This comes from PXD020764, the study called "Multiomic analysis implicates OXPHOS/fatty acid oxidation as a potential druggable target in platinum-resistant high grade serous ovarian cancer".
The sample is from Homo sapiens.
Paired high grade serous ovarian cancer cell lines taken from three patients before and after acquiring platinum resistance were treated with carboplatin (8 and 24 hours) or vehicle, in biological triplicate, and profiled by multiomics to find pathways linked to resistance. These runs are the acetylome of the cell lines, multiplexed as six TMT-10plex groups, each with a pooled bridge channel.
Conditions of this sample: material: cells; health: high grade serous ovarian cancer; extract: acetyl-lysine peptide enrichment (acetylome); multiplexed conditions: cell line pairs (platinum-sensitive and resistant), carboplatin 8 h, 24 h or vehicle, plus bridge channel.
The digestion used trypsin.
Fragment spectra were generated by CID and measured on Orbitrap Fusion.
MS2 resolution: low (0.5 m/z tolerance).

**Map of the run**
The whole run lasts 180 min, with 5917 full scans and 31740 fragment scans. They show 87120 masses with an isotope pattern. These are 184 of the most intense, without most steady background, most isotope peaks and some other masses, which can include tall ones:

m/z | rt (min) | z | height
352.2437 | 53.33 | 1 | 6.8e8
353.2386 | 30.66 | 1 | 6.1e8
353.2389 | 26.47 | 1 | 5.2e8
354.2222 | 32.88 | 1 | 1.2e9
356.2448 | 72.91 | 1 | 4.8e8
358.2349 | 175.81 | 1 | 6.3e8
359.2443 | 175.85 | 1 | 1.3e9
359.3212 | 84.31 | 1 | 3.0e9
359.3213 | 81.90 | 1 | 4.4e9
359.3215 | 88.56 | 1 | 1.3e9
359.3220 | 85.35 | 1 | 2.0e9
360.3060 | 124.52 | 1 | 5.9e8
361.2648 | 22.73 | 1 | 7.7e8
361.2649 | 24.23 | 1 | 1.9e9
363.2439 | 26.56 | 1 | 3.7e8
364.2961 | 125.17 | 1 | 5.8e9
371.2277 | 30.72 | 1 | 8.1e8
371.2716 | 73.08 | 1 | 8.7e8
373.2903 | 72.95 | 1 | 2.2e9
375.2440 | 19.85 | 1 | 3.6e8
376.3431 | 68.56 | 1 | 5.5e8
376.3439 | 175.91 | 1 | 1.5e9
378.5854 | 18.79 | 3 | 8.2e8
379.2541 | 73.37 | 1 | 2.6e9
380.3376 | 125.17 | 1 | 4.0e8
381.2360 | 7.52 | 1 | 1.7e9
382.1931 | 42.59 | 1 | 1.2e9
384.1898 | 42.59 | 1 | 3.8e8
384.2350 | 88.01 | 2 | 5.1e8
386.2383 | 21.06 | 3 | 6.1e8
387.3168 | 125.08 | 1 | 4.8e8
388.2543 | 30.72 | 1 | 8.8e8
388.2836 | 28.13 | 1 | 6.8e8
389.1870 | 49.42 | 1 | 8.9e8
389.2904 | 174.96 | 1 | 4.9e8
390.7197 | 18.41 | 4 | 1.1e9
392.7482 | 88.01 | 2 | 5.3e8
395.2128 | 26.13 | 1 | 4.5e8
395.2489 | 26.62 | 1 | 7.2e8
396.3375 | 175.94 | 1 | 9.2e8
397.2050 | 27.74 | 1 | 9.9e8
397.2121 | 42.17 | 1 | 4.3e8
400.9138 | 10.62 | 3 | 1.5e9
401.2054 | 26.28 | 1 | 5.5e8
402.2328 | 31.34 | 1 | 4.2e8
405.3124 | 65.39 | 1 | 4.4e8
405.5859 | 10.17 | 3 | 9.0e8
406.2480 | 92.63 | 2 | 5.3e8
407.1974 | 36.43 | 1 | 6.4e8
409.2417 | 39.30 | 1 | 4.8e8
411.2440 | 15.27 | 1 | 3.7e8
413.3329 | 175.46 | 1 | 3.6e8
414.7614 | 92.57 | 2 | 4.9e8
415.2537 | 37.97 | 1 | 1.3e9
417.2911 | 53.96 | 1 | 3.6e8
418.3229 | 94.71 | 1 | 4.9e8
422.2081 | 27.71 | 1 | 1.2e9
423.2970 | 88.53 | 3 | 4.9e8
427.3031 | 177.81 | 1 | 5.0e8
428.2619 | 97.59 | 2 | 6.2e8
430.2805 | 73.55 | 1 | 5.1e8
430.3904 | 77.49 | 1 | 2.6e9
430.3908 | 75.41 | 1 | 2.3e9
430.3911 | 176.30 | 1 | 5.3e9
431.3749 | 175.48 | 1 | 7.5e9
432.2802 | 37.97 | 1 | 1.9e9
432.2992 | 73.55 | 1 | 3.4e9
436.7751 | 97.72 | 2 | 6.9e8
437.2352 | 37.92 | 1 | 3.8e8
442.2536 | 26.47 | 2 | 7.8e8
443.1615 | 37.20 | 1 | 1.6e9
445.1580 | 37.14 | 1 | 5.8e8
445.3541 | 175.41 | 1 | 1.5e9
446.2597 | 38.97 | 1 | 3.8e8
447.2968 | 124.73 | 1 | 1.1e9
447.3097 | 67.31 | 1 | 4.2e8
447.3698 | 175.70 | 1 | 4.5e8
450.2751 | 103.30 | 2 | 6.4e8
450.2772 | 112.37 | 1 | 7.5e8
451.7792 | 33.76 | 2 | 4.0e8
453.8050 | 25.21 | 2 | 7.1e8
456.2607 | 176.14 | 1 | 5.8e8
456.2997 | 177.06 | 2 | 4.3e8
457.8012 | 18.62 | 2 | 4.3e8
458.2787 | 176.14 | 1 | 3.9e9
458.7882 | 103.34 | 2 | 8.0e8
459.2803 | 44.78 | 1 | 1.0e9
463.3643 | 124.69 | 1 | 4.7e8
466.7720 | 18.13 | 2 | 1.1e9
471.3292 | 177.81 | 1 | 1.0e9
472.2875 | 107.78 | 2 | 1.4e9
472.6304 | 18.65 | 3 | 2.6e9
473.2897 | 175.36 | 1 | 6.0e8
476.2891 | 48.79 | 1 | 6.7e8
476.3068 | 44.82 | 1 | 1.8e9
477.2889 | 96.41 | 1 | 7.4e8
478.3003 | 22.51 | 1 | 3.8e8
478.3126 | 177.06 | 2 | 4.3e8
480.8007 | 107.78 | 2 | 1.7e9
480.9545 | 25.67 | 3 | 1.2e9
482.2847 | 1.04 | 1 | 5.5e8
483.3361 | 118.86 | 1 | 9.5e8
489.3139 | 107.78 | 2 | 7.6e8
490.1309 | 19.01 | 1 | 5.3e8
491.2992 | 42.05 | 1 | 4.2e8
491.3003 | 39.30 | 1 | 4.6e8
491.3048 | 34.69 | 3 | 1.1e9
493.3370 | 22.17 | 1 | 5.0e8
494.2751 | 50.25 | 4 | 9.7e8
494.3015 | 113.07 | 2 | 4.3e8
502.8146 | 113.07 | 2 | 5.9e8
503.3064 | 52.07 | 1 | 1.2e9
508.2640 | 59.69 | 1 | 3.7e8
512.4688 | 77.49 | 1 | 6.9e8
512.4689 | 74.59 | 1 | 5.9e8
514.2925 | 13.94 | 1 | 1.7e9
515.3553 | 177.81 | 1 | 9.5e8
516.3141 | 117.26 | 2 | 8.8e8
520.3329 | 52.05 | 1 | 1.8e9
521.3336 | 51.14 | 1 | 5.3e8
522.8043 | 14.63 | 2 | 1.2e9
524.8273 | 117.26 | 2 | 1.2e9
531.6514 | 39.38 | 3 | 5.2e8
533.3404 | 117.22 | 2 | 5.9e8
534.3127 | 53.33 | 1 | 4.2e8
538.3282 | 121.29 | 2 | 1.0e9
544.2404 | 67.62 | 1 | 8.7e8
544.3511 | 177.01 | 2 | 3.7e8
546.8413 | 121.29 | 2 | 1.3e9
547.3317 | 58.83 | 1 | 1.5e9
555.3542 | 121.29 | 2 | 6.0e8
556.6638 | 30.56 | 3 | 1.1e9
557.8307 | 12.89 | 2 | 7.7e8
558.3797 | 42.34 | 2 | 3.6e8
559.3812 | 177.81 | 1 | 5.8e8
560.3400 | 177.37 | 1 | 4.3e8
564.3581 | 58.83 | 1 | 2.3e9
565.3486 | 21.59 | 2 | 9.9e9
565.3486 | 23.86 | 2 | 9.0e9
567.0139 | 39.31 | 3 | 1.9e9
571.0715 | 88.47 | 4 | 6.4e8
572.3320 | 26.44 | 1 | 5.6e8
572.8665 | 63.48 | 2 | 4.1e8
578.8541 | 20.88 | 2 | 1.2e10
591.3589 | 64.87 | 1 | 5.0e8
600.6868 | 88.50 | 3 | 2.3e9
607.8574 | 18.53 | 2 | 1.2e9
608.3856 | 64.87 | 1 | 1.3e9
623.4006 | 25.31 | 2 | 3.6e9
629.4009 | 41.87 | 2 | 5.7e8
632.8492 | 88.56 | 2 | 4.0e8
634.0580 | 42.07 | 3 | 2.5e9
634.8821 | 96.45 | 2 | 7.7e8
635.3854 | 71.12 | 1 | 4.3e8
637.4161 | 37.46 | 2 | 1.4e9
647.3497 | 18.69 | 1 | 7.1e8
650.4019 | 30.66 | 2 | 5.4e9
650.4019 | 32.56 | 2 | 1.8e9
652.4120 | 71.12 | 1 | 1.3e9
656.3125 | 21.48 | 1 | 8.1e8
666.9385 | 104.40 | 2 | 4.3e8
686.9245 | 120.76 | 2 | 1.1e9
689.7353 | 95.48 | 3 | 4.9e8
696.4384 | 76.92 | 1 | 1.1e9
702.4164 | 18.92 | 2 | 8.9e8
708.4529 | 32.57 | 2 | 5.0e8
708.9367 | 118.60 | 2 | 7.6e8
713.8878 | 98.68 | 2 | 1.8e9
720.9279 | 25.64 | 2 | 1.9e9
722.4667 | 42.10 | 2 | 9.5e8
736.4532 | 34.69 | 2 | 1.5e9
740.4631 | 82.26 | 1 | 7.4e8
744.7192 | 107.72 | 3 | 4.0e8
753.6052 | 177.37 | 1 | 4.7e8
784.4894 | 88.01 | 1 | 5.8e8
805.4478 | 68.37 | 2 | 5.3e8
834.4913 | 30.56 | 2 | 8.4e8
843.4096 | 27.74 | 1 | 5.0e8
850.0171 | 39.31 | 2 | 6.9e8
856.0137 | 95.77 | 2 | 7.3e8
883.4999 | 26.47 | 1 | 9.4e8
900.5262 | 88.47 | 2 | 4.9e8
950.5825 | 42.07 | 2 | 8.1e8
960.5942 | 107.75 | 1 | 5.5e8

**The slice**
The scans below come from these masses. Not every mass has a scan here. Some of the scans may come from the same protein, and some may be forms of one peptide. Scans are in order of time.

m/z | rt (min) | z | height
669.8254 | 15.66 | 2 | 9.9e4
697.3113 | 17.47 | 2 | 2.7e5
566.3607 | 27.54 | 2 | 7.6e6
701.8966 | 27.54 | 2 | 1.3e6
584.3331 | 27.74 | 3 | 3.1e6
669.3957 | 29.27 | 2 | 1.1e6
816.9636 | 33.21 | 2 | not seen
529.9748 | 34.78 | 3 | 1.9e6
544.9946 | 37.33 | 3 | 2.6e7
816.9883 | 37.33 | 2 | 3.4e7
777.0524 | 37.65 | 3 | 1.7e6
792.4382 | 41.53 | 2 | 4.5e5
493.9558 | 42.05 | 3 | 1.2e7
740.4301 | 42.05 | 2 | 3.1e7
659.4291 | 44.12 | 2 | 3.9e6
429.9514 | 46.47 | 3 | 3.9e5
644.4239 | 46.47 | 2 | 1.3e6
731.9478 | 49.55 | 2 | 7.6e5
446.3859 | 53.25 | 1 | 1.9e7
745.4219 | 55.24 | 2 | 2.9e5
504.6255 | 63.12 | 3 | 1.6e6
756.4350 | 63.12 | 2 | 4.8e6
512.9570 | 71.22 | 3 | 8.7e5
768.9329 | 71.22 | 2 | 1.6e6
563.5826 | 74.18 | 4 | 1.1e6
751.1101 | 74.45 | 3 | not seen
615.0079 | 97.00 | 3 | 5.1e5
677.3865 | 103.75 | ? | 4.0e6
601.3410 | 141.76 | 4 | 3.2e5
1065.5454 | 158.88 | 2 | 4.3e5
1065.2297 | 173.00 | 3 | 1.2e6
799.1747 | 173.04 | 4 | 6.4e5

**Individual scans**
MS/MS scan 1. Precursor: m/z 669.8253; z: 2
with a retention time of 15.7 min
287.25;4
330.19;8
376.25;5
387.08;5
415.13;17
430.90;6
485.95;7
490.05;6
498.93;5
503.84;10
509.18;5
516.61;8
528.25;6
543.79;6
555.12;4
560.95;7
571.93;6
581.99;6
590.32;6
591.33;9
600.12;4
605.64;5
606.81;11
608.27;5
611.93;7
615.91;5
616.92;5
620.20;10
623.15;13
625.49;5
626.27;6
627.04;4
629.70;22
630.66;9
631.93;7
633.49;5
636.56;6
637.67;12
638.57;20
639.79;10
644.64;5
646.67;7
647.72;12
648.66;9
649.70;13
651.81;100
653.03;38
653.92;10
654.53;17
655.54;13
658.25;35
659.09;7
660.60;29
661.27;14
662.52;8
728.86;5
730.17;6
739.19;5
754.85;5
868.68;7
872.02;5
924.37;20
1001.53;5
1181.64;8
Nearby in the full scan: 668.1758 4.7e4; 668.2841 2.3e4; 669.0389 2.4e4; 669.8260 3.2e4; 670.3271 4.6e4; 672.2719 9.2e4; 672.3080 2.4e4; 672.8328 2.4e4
Top candidate: unidentified

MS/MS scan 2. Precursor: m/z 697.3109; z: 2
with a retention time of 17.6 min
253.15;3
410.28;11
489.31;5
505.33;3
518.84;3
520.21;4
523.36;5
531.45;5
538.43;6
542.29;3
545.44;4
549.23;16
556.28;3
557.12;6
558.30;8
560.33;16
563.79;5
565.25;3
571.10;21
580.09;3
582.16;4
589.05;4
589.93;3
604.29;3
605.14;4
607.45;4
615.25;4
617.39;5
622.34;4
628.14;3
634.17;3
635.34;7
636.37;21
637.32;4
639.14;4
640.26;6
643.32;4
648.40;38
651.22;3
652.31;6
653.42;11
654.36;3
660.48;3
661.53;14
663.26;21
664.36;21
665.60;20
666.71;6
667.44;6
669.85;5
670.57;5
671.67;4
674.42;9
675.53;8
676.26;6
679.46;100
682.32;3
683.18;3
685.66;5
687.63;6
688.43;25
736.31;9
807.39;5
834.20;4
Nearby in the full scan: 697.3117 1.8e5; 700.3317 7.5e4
Top candidate: not identified

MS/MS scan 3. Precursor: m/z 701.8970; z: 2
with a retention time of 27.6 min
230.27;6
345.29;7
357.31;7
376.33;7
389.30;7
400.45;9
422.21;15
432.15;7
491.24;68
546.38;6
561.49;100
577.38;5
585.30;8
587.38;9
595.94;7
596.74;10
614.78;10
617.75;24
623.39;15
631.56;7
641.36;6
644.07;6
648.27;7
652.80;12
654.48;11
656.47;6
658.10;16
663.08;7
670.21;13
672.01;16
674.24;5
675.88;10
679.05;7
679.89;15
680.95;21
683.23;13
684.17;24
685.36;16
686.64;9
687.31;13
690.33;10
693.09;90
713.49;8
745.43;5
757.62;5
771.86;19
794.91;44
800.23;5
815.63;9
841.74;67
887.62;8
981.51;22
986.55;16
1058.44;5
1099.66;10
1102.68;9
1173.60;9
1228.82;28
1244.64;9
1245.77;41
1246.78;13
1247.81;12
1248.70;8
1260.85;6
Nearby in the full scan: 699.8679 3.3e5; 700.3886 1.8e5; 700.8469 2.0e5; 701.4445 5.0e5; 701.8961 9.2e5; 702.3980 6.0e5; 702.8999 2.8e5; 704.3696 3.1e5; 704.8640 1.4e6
Top candidate: (+229.16)-ANK(+42.01)QSSVLER (firm, 99%)
Annotation: 690.33 (y6), 693.09 (prec-H2O++), 713.49 (b4), 887.62 (b6), 986.55 (b7), 1099.66 (b8), 1102.68 (y9), 1228.82 (b9)

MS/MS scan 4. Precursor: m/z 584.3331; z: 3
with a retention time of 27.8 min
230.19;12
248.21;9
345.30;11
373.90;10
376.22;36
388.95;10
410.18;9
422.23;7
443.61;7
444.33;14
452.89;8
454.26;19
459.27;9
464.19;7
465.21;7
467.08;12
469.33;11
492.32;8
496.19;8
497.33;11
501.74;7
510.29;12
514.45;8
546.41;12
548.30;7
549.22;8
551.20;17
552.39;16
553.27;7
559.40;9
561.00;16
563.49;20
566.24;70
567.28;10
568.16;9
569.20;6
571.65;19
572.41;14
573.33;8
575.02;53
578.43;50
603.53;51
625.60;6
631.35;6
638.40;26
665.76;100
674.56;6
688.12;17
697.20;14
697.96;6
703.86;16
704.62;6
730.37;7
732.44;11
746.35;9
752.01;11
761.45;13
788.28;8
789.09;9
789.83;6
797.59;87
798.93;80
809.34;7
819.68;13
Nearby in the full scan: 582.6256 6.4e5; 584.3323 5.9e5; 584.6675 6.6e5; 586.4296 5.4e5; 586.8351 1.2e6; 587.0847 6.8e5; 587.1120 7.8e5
Top candidate: (+229.16)-DRFVGQSEGK(+42.01)K(+229.16) (firm, 99%)
Annotation: 345.30 (b1), 376.22 (y1), 410.18 (y5++), 467.08 (b6++), 510.29 (b7++), 546.41 (y2), 575.02 (b8++), 578.43 (prec-H2O+++), 603.53 (y3 or b9++), 631.35 (b3-NH3), 703.86 (y10++), 732.44 (y4), 819.68 (y5)

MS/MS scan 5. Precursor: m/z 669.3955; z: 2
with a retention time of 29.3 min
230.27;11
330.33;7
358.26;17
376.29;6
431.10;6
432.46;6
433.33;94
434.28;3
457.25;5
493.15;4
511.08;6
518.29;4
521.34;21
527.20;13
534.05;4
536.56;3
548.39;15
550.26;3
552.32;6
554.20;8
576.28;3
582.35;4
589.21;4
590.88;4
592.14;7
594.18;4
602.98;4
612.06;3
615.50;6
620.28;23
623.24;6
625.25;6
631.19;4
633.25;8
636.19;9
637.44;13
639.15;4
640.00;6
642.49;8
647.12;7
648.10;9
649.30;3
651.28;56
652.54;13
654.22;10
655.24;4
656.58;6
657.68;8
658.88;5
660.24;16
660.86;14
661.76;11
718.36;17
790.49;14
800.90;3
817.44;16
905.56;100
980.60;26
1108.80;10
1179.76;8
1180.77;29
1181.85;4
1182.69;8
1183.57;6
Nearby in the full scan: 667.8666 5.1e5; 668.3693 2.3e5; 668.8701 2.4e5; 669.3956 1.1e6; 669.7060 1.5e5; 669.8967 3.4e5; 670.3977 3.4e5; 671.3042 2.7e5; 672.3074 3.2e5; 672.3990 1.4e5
Top candidate: (+229.16)-QYVK(+42.01)DGK(+229.16) (firm, 99%)
Annotation: 330.33 (a1), 358.26 (b1), 376.29 (y1), 433.33 (y2), 434.28 (y2 isotope), 521.34 (b2), 548.39 (y3), 620.28 (b3), 660.24 (prec-H2O++), 718.36 (y4), 790.49 (b4), 817.44 (y5), 905.56 (b5), 980.60 (y6)

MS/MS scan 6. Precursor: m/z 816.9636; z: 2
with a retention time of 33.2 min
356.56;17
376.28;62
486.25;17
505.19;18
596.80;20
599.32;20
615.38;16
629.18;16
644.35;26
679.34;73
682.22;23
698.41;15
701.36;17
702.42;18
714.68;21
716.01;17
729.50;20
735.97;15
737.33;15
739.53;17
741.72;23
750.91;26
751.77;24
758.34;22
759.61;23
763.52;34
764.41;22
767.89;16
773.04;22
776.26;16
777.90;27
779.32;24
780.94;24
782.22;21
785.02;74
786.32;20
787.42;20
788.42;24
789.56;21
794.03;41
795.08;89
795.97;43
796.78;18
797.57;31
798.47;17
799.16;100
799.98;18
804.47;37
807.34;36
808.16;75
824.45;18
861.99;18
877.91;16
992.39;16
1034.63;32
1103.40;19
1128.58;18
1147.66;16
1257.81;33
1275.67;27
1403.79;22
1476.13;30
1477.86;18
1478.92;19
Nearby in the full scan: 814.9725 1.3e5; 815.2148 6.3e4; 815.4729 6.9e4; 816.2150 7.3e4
Top candidate: (+229.16)-QQITEK(+42.01)EEK(+229.16) (firm, 98%)
Annotation: 376.28 (y1), 486.25 (b2), 505.19 (y2), 599.32 (b3), 804.47 (y4), 808.16 (prec-H2O++), 1034.63 (y6), 1128.58 (b7), 1147.66 (y7), 1275.67 (y8)

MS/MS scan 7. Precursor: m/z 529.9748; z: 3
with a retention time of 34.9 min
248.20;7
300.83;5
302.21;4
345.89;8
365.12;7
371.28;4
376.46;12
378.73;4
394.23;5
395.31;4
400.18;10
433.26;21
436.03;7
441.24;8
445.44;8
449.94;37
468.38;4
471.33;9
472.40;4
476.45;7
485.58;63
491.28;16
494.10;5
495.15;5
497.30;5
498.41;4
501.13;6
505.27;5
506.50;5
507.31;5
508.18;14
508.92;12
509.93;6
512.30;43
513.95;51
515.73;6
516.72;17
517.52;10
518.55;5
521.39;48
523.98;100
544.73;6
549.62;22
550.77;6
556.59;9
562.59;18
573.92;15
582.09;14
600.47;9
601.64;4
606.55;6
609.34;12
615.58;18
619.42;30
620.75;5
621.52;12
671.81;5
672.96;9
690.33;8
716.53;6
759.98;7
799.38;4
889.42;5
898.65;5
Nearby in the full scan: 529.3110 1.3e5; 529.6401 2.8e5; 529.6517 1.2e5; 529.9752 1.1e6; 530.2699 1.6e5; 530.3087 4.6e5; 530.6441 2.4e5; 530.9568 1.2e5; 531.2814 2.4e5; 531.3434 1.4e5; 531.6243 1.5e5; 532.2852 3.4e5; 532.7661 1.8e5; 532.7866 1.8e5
Top candidate: (+229.16)-AAGEK(+42.01)AVAGADK(+229.16) (firm, 99%)
Annotation: 345.89 (y5++), 376.46 (y1), 449.94 (b7++), 485.58 (b8++), 491.28 (y2), 513.95 (b9++), 523.98 (prec-H2O+++), 549.62 (b10++), 562.59 (y3), 609.34 (y10++), 619.42 (y4), 898.65 (b7)

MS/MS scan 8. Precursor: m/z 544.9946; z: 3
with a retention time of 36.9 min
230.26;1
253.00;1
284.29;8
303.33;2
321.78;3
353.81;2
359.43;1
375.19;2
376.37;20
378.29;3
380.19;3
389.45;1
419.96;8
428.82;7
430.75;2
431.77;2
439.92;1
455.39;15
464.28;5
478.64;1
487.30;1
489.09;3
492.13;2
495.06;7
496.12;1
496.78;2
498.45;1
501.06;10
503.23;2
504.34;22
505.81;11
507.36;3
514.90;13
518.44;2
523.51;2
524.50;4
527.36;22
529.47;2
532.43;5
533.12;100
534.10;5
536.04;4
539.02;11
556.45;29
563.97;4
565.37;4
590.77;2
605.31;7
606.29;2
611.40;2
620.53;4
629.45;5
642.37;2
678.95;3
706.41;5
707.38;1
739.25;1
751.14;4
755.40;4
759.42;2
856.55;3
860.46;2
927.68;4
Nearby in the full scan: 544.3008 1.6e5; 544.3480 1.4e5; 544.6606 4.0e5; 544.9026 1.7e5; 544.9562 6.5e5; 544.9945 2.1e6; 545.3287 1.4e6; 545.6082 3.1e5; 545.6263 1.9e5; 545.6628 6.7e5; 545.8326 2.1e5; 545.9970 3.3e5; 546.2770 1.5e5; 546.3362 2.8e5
Top candidate: (+229.16)-NQK(+42.01)LTATTQK(+229.16) (firm, 99%)
Annotation: 376.37 (y1), 428.82 (b5++), 455.39 (b6-H2O++ or b2-NH3), 464.28 (b6++), 504.34 (y2), 505.81 (b7-H2O++), 514.90 (b7++), 539.02 (prec-H2O+++), 556.45 (b8-H2O++), 565.37 (b8++), 605.31 (y3), 606.29 (y3 isotope), 629.45 (b9++), 642.37 (b3), 706.41 (y4), 707.38 (y4 isotope), 755.40 (b4), 856.55 (b5), 927.68 (b6)

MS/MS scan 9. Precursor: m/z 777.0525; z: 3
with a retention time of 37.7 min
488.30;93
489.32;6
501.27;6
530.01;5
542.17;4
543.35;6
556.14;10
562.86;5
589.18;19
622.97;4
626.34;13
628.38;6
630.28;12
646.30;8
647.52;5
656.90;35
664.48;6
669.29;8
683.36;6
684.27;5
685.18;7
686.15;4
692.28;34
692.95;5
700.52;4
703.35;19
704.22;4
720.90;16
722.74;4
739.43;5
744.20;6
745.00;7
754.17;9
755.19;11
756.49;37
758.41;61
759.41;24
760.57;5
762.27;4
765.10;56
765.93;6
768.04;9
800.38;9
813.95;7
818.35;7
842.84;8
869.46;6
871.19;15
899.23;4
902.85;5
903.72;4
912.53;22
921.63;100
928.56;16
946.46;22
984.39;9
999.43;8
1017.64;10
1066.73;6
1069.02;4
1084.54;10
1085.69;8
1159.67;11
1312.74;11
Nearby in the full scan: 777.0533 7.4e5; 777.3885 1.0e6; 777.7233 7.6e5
Top candidate: (+229.16)-SALEQPETGK(+42.01)AGADGGTPTDR (firm, 99%)
Annotation: 488.30 (y4), 489.32 (y4 isotope), 501.27 (b3), 589.18 (y5), 622.97 (y13++), 628.38 (y6-H2O), 630.28 (b4), 646.30 (y6), 656.90 (b10++), 692.28 (b11++), 703.35 (y7), 704.22 (y7 isotope), 720.90 (b12++), 756.49 (b13++), 758.41 (b5), 759.41 (b5 isotope), 800.38 (y8-H2O), 813.95 (b14++), 818.35 (y8), 842.84 (b15++), 871.19 (b16++), 912.53 (b17-H2O++), 921.63 (b17++), 946.46 (y10), 984.39 (b7), 999.43 (y11-H2O), 1312.74 (b10)

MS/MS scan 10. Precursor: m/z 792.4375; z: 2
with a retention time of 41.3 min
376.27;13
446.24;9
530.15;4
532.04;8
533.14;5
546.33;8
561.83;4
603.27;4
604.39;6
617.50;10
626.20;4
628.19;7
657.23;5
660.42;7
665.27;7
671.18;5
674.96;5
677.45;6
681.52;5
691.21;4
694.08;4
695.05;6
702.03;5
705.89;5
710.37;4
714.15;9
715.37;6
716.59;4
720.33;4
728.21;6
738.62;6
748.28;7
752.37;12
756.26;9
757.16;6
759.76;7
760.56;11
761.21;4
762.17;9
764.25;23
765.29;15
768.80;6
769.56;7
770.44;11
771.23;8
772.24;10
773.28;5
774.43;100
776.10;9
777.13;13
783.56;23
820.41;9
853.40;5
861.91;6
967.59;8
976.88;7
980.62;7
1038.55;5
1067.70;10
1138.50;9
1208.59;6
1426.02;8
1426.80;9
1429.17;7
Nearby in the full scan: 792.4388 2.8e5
Top candidate: (+229.16)-SEASSEFAK(+42.01)K(+229.16) (firm, 99%)
Annotation: 376.27 (y1), 446.24 (b2), 546.33 (y2), 604.39 (b4), 617.50 (y3), 691.21 (b5), 764.25 (y4), 783.56 (prec-H2O++), 820.41 (b6), 967.59 (b7), 980.62 (y6), 1038.55 (b8), 1067.70 (y7), 1138.50 (y8), 1208.59 (b9)

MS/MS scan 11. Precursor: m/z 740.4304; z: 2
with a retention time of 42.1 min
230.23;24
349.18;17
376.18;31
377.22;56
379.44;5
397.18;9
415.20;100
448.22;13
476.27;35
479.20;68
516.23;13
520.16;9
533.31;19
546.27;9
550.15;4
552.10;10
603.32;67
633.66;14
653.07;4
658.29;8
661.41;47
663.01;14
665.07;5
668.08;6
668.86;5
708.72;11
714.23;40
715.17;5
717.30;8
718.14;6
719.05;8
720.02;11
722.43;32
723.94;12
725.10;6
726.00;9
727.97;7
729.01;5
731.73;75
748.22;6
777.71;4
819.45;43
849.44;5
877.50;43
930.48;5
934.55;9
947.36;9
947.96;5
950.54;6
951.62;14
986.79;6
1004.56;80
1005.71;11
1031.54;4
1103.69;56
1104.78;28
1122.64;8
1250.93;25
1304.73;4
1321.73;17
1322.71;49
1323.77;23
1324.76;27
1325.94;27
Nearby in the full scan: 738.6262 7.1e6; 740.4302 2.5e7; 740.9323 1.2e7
Compared with scan 4, the neutral mass is about 271.13 Da lighter. Shared peaks include scan 4's y1, y2 and y5.
Top candidate: (+229.16)-FVGQSEGK(+42.01)K(+229.16) (firm, 99%)
Annotation: 349.18 (a1), 376.18 (y1), 377.22 (b1), 448.22 (a2), 476.27 (b2), 533.31 (b3), 546.27 (y2), 603.32 (y3), 661.41 (b4), 731.73 (prec-H2O++), 819.45 (y5), 849.44 (a6), 877.50 (b6), 930.48 (y6-NH3), 934.55 (b7), 1004.56 (y7), 1005.71 (y7 isotope), 1103.69 (y8), 1104.78 (y8 isotope)

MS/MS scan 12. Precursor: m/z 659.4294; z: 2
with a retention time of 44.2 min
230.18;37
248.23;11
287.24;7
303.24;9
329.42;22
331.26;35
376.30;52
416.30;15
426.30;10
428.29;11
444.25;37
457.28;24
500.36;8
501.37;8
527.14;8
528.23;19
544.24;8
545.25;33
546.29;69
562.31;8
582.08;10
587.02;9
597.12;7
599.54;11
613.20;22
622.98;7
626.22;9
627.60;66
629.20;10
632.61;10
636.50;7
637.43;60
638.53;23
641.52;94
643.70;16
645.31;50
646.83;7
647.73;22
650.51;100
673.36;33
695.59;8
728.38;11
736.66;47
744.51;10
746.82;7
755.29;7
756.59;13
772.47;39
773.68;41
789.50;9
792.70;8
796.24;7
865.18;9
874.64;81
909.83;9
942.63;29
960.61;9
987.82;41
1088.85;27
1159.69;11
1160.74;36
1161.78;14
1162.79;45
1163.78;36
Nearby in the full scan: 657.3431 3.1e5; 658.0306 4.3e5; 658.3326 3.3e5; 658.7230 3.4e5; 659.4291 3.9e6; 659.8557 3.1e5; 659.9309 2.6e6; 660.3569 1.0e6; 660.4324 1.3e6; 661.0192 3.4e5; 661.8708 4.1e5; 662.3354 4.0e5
Top candidate: (+229.16)-TITQVK(+42.01)K(+229.16) (firm, 99%)
Annotation: 303.24 (a1), 331.26 (b1), 376.30 (y1), 416.30 (a2), 426.30 (b2-H2O), 444.25 (b2), 527.14 (b3-H2O), 545.25 (b3), 546.29 (y2), 645.31 (y3), 650.51 (prec-H2O++), 673.36 (b4), 744.51 (a5), 756.59 (y4-NH3), 772.47 (b5), 773.68 (y4), 874.64 (y5), 942.63 (b6), 987.82 (y6)

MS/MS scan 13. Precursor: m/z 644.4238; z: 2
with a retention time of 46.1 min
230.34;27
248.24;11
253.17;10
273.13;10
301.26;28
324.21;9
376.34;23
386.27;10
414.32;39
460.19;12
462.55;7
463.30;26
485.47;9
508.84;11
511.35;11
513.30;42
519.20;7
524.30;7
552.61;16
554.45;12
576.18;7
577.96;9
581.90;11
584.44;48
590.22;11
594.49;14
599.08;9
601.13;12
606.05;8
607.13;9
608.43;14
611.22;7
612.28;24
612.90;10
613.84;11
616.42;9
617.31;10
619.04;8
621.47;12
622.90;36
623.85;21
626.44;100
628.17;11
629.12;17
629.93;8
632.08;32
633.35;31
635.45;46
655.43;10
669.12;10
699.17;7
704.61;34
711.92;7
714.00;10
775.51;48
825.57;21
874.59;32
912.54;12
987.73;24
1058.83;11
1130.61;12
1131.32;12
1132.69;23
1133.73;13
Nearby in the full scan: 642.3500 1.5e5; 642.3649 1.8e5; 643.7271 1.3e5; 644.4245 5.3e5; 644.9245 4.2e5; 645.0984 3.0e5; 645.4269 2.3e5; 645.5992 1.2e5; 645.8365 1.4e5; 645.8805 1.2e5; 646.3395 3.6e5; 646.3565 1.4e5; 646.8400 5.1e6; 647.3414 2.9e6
Top candidate: (+229.16)-AIVAAK(+42.01)SK(+229.16) (firm, 99%)
Annotation: 301.26 (b1), 376.34 (y1), 386.27 (a2), 414.32 (b2), 463.30 (y2), 485.47 (a3 or y7-H2O++), 513.30 (b3), 584.44 (b4), 616.42 (y3-NH3), 633.35 (y3), 635.45 (prec-H2O++), 655.43 (b5), 704.61 (y4), 775.51 (y5), 825.57 (b6), 874.59 (y6), 912.54 (b7), 987.73 (y7)

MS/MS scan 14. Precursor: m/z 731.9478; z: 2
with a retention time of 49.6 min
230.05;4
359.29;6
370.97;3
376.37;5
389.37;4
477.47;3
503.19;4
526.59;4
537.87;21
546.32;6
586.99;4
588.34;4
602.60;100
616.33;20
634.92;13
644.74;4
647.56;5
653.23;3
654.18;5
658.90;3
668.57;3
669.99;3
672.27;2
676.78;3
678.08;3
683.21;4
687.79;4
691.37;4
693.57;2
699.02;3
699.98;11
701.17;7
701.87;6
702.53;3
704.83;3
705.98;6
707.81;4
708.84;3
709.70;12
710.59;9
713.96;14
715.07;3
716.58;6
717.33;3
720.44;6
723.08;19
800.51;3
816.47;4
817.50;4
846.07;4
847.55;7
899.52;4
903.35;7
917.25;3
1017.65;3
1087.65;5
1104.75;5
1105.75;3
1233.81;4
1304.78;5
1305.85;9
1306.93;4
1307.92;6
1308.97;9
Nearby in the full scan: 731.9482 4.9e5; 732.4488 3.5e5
Top candidate: (+229.16)-ESGLISTK(+42.01)K(+229.16) (firm, 99%)
Annotation: 376.37 (y1), 503.19 (b3), 546.32 (y2), 588.34 (a4), 616.33 (b4), 647.56 (y3), 716.58 (y4-H2O), 723.08 (prec-H2O++), 816.47 (b6), 847.55 (y5), 899.52 (b7-H2O), 1017.65 (y7), 1104.75 (y8), 1105.75 (y8 isotope)

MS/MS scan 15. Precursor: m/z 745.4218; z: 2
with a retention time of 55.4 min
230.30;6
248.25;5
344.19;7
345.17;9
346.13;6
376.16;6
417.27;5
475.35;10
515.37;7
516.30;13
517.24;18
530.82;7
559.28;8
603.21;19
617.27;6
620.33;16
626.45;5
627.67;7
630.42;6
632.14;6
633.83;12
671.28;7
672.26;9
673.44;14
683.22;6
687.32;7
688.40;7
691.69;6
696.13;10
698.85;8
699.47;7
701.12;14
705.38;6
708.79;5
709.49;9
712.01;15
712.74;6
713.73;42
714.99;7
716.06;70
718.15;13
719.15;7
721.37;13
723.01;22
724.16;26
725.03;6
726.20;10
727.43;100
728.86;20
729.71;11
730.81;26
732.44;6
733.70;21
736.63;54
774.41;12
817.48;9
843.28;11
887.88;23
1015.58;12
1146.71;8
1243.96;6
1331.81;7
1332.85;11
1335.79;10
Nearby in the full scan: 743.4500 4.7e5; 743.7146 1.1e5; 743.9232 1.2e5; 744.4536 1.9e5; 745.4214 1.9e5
Top candidate: (+229.16)-NMQLTAGSK(+42.01)LR (firm, 98%)
Annotation: 344.19 (b1), 475.35 (b2), 603.21 (b3), 673.44 (y6), 688.40 (a4), 699.47 (b4-NH3), 716.06 (b4), 736.63 (prec-H2O++), 774.41 (y7), 817.48 (b5), 1015.58 (y9), 1146.71 (y10)

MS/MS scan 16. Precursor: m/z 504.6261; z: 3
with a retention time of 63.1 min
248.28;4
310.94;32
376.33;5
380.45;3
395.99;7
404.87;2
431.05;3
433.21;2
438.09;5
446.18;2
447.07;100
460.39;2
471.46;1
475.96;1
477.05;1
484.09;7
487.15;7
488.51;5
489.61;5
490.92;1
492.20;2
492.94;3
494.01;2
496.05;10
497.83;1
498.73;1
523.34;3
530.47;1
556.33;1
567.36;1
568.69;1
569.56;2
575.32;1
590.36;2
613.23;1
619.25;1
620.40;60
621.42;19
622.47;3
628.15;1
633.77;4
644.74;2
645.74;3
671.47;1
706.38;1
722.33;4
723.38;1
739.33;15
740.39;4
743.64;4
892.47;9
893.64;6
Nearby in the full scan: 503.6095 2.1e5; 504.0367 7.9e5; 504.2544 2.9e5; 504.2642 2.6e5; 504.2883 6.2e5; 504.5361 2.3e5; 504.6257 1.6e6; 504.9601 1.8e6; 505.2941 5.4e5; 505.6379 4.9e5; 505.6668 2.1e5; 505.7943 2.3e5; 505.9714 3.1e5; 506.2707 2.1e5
Top candidate: (+229.16)-GSGSGFK(+42.01)PFK(+229.16) (firm, 99%)
Annotation: 310.94 (y3++), 376.33 (y1), 447.07 (b7++), 523.34 (y2), 575.32 (b5), 620.40 (y3), 621.42 (y3 isotope), 722.33 (b6), 723.38 (b6 isotope), 892.47 (b7), 893.64 (b7 isotope)

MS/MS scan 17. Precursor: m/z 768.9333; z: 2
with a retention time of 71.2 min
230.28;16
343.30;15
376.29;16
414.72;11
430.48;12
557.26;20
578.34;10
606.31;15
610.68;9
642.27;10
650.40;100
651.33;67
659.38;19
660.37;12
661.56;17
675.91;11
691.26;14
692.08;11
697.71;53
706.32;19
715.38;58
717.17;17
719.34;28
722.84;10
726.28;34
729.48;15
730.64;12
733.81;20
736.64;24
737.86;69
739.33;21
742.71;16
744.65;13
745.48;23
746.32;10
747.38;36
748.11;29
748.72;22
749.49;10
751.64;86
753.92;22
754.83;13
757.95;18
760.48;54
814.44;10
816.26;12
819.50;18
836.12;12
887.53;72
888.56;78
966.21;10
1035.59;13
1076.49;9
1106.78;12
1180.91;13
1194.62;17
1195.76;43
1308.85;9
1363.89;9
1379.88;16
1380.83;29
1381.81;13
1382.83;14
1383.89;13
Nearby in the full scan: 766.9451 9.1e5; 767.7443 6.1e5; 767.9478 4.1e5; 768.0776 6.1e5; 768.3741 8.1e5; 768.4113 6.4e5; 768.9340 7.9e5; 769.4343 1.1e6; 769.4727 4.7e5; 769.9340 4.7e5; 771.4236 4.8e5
Top candidate: (+229.16)-ISTQLDFASK(+42.01)R (good, 90%)
Annotation: 343.30 (b1), 430.48 (b2), 642.27 (b4-NH3), 650.40 (y5), 659.38 (b4), 887.53 (b6), 1194.62 (y10)

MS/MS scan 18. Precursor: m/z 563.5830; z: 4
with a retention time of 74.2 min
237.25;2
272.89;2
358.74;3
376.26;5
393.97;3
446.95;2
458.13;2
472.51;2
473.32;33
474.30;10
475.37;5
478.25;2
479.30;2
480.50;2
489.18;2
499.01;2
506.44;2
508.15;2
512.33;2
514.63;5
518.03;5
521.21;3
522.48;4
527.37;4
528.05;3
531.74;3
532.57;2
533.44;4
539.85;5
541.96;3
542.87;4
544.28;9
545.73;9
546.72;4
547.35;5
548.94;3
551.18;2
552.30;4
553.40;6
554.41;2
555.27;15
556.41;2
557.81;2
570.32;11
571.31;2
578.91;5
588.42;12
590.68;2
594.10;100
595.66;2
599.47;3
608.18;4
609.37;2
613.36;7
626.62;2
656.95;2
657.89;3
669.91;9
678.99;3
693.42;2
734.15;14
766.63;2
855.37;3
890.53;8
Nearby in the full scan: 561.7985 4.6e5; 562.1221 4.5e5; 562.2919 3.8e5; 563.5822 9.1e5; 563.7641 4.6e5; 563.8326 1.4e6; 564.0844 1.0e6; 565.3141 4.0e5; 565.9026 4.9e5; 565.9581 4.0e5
Top candidate: (+229.16)-LHHVVVYFIQNQAPK(+229.16) (good, 95%)
Annotation: 376.26 (y1), 473.32 (y2), 474.30 (y2 isotope), 544.28 (y3), 570.32 (b12+++), 594.10 (b13+++)

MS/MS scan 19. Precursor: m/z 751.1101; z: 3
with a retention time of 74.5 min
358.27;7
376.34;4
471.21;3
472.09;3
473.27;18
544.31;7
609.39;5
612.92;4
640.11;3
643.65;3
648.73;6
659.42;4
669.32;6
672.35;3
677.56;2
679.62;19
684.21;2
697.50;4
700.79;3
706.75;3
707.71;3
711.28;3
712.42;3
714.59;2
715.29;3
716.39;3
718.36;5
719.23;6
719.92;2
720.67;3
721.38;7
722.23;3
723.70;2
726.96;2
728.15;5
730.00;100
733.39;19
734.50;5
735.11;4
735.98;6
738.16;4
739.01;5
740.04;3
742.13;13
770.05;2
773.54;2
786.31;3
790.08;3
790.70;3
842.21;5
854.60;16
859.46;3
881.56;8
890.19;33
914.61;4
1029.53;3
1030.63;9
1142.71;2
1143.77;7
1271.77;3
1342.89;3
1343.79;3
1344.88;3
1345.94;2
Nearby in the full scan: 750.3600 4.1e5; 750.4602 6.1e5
Same neutral mass as scan 18, at another charge and at about the same time. Recurring here: scan 18's y1, y2 and y3.
Top candidate: (+229.16)-LHHVVVYFIQNQAPK(+229.16) (firm, 99%)
Annotation: 358.27 (y1-H2O), 376.34 (y1), 473.27 (y2), 544.31 (y3), 612.92 (b8++), 672.35 (y4), 716.39 (b4), 733.39 (b10++), 854.60 (b12++), 890.19 (b13++)

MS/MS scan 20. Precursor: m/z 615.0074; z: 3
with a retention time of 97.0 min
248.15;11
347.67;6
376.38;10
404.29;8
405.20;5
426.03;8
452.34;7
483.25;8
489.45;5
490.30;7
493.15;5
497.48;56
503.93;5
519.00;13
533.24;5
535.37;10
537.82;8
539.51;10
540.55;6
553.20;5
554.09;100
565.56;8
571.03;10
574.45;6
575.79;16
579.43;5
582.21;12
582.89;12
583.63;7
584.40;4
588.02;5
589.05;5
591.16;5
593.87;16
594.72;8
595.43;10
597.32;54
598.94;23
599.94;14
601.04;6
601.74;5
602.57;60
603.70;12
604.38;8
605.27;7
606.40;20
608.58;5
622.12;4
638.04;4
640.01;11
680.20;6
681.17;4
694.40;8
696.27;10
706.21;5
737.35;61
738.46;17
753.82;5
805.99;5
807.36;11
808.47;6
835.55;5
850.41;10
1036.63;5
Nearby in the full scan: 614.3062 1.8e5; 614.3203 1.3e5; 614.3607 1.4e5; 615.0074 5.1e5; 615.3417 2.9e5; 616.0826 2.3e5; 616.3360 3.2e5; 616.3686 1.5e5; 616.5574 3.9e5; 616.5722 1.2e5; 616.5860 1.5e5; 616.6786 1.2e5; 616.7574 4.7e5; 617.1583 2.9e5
Top candidate: (+229.16)-HEVVIWLGDLNYR (firm, 99%)
Annotation: 404.29 (b5++), 452.34 (y3), 497.48 (b6++), 519.00 (y8++), 554.09 (b7++), 575.79 (y9++), 582.21 (b8++), 595.43 (b3), 640.01 (b9++), 680.20 (y5), 694.40 (b4), 696.27 (b10++), 737.35 (y6), 738.46 (y6 isotope), 807.36 (b5), 808.47 (b5 isotope), 850.41 (y7), 1036.63 (y8)

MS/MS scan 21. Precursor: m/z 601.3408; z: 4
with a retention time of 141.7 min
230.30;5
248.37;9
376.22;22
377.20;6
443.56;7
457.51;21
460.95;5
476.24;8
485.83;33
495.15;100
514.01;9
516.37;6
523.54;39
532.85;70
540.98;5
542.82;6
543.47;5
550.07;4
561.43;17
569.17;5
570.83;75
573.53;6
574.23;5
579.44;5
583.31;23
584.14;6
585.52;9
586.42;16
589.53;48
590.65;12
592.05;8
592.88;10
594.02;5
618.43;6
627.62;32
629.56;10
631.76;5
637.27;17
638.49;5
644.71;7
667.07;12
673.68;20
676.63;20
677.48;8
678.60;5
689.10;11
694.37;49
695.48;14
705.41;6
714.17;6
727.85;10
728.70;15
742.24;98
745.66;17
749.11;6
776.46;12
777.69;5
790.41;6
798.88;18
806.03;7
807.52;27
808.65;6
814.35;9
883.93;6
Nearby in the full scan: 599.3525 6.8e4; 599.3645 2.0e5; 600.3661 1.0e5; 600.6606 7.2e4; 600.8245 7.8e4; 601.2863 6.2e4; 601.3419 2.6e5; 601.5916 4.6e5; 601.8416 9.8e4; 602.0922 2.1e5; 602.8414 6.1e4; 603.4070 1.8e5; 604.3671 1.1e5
Top candidate: (+229.16)-TGQLFHIDFGHILGNFK(+229.16) (firm, 99%)
Annotation: 376.22 (y1), 377.20 (y1 isotope), 457.51 (b6++), 495.15 (b11+++), 514.01 (b7++), 516.37 (b3), 532.85 (b12+++), 589.53 (b14+++), 592.05 (y13+++), 627.62 (b15+++), 637.27 (y3), 673.68 (b10++), 676.63 (b16+++), 689.10 (y10++), 694.37 (y4), 695.48 (y4 isotope), 742.24 (b11++), 745.66 (y11++), 776.46 (b5), 790.41 (y5-NH3), 798.88 (b12++), 807.52 (y5), 808.65 (y5 isotope), 814.35 (y12++)

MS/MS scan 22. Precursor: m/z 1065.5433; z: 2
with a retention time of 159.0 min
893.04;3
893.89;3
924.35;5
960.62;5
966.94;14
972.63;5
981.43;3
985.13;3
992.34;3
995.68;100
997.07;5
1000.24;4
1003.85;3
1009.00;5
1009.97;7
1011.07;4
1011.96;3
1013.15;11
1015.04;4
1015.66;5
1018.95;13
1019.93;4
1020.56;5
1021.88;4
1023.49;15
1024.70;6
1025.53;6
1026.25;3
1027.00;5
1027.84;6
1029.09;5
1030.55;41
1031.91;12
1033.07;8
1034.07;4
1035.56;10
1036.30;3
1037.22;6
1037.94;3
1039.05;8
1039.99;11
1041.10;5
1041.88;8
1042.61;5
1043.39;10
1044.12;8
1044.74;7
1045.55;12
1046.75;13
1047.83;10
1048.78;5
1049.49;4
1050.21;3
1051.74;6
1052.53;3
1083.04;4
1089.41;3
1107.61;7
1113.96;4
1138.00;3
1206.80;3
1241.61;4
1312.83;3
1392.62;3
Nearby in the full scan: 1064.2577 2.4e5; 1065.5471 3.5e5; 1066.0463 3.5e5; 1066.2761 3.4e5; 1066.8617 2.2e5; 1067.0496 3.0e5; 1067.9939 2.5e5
Top candidate: (+229.16)-YGQC(+57.02)WVFAAVAC(+57.02)TVLR (good, 90%)
Annotation: 924.35 (b5), 960.62 (y9), 995.68 (a6), 1023.49 (b6), 1107.61 (y10), 1241.61 (b8)

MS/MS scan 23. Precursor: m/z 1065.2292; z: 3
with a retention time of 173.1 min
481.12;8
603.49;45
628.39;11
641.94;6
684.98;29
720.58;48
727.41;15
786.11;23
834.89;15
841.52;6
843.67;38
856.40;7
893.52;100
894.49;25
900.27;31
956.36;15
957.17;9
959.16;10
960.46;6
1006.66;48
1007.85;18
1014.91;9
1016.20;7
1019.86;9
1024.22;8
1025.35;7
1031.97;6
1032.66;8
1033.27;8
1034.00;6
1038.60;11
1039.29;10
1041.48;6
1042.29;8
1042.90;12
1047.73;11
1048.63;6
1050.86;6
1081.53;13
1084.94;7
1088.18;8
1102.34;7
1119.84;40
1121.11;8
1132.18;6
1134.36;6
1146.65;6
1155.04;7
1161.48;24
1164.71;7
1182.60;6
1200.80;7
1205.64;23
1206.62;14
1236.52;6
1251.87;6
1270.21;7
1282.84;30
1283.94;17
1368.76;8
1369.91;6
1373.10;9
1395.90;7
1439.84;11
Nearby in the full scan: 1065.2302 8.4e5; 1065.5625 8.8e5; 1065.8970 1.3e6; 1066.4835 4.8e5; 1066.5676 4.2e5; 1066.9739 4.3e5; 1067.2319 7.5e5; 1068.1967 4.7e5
Top candidate: (+229.16)-GPLMVNSNYYAMDLLYILPTHIQAAR (good, 90%)
Annotation: 603.49 (b9++ or y16-H2O+++), 628.39 (b4), 641.94 (y11++), 684.98 (b10++), 720.58 (b11++), 727.41 (b5), 786.11 (b12++), 841.52 (b6), 843.67 (b13++), 856.40 (y22+++), 893.52 (y8), 894.49 (y8 isotope), 900.27 (b14++), 956.36 (b15++), 1006.66 (y9), 1007.85 (y9 isotope), 1119.84 (y10), 1205.64 (b9), 1206.62 (b9 isotope), 1282.84 (y11), 1368.76 (b10), 1369.91 (b10 isotope), 1395.90 (y12), 1439.84 (b11)

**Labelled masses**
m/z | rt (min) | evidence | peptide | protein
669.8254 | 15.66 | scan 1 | unassigned | -
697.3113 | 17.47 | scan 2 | unassigned | -
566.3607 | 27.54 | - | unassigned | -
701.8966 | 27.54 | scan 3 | (+229.16)-ANK(+42.01)QSSVLER | TPR
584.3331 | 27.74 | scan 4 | (+229.16)-DRFVGQSEGK(+42.01)K(+229.16) | SLTM
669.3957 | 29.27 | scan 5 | (+229.16)-QYVK(+42.01)DGK(+229.16) | PPA2
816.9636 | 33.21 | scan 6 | (+229.16)-QQITEK(+42.01)EEK(+229.16) | TPR
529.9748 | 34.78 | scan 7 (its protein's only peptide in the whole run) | (+229.16)-AAGEK(+42.01)AVAGADK(+229.16) | ERF (rests on one peptide)
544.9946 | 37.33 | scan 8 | (+229.16)-NQK(+42.01)LTATTQK(+229.16) | TPR
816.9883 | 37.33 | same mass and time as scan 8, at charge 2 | (+229.16)-NQK(+42.01)LTATTQK(+229.16) | TPR
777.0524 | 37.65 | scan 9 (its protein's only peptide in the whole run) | (+229.16)-SALEQPETGK(+42.01)AGADGGTPTDR | ZC3H4 (rests on one peptide)
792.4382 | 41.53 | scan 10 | (+229.16)-SEASSEFAK(+42.01)K(+229.16) | DHX38
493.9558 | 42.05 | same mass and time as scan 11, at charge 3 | (+229.16)-FVGQSEGK(+42.01)K(+229.16) | SLTM
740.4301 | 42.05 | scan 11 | (+229.16)-FVGQSEGK(+42.01)K(+229.16) | SLTM
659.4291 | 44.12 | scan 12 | (+229.16)-TITQVK(+42.01)K(+229.16) | TPR
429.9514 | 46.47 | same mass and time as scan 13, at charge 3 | (+229.16)-AIVAAK(+42.01)SK(+229.16) | TPR
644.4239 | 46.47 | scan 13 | (+229.16)-AIVAAK(+42.01)SK(+229.16) | TPR
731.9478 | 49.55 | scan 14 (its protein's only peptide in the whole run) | (+229.16)-ESGLISTK(+42.01)K(+229.16) | PAK1IP1 (rests on one peptide)
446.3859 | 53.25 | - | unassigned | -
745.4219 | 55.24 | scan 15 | (+229.16)-NMQLTAGSK(+42.01)LR | BCAS2
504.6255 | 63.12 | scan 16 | (+229.16)-GSGSGFK(+42.01)PFK(+229.16) | SLTM
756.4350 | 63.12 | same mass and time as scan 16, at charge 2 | (+229.16)-GSGSGFK(+42.01)PFK(+229.16) | SLTM
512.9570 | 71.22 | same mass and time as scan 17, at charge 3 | (+229.16)-ISTQLDFASK(+42.01)R | TPR
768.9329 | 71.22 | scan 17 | (+229.16)-ISTQLDFASK(+42.01)R | TPR
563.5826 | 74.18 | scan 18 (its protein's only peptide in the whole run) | (+229.16)-LHHVVVYFIQNQAPK(+229.16) | USP25 (rests on one peptide)
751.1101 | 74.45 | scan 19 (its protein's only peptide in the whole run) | (+229.16)-LHHVVVYFIQNQAPK(+229.16) | USP25 (rests on one peptide)
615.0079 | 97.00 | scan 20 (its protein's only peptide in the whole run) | (+229.16)-HEVVIWLGDLNYR | OCRL (rests on one peptide)
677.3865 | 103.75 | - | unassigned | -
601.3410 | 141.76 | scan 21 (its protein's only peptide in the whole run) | (+229.16)-TGQLFHIDFGHILGNFK(+229.16) | PIK3CB (rests on one peptide)
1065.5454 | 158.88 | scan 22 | (+229.16)-YGQC(+57.02)WVFAAVAC(+57.02)TVLR | TGM2
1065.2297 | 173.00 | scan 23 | (+229.16)-GPLMVNSNYYAMDLLYILPTHIQAAR | CPT1A
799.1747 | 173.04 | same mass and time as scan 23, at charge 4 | (+229.16)-GPLMVNSNYYAMDLLYILPTHIQAAR | CPT1A

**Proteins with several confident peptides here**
- Scans 3, 6, 8, 12, 13 and 17: 6 peptides of Nucleoprotein TPR (TPR, P12270). These scans cover residues 475-484, 714-724, 746-755, 1430-1436, 1544-1552 and 1556-1563 of its 2363 residues.
- Scans 4, 11 and 16: 3 peptides of SAFB-like transcription modulator (SLTM, Q9NWH9). These scans cover residues 794-804 and 1018-1027 of its 1034 residues.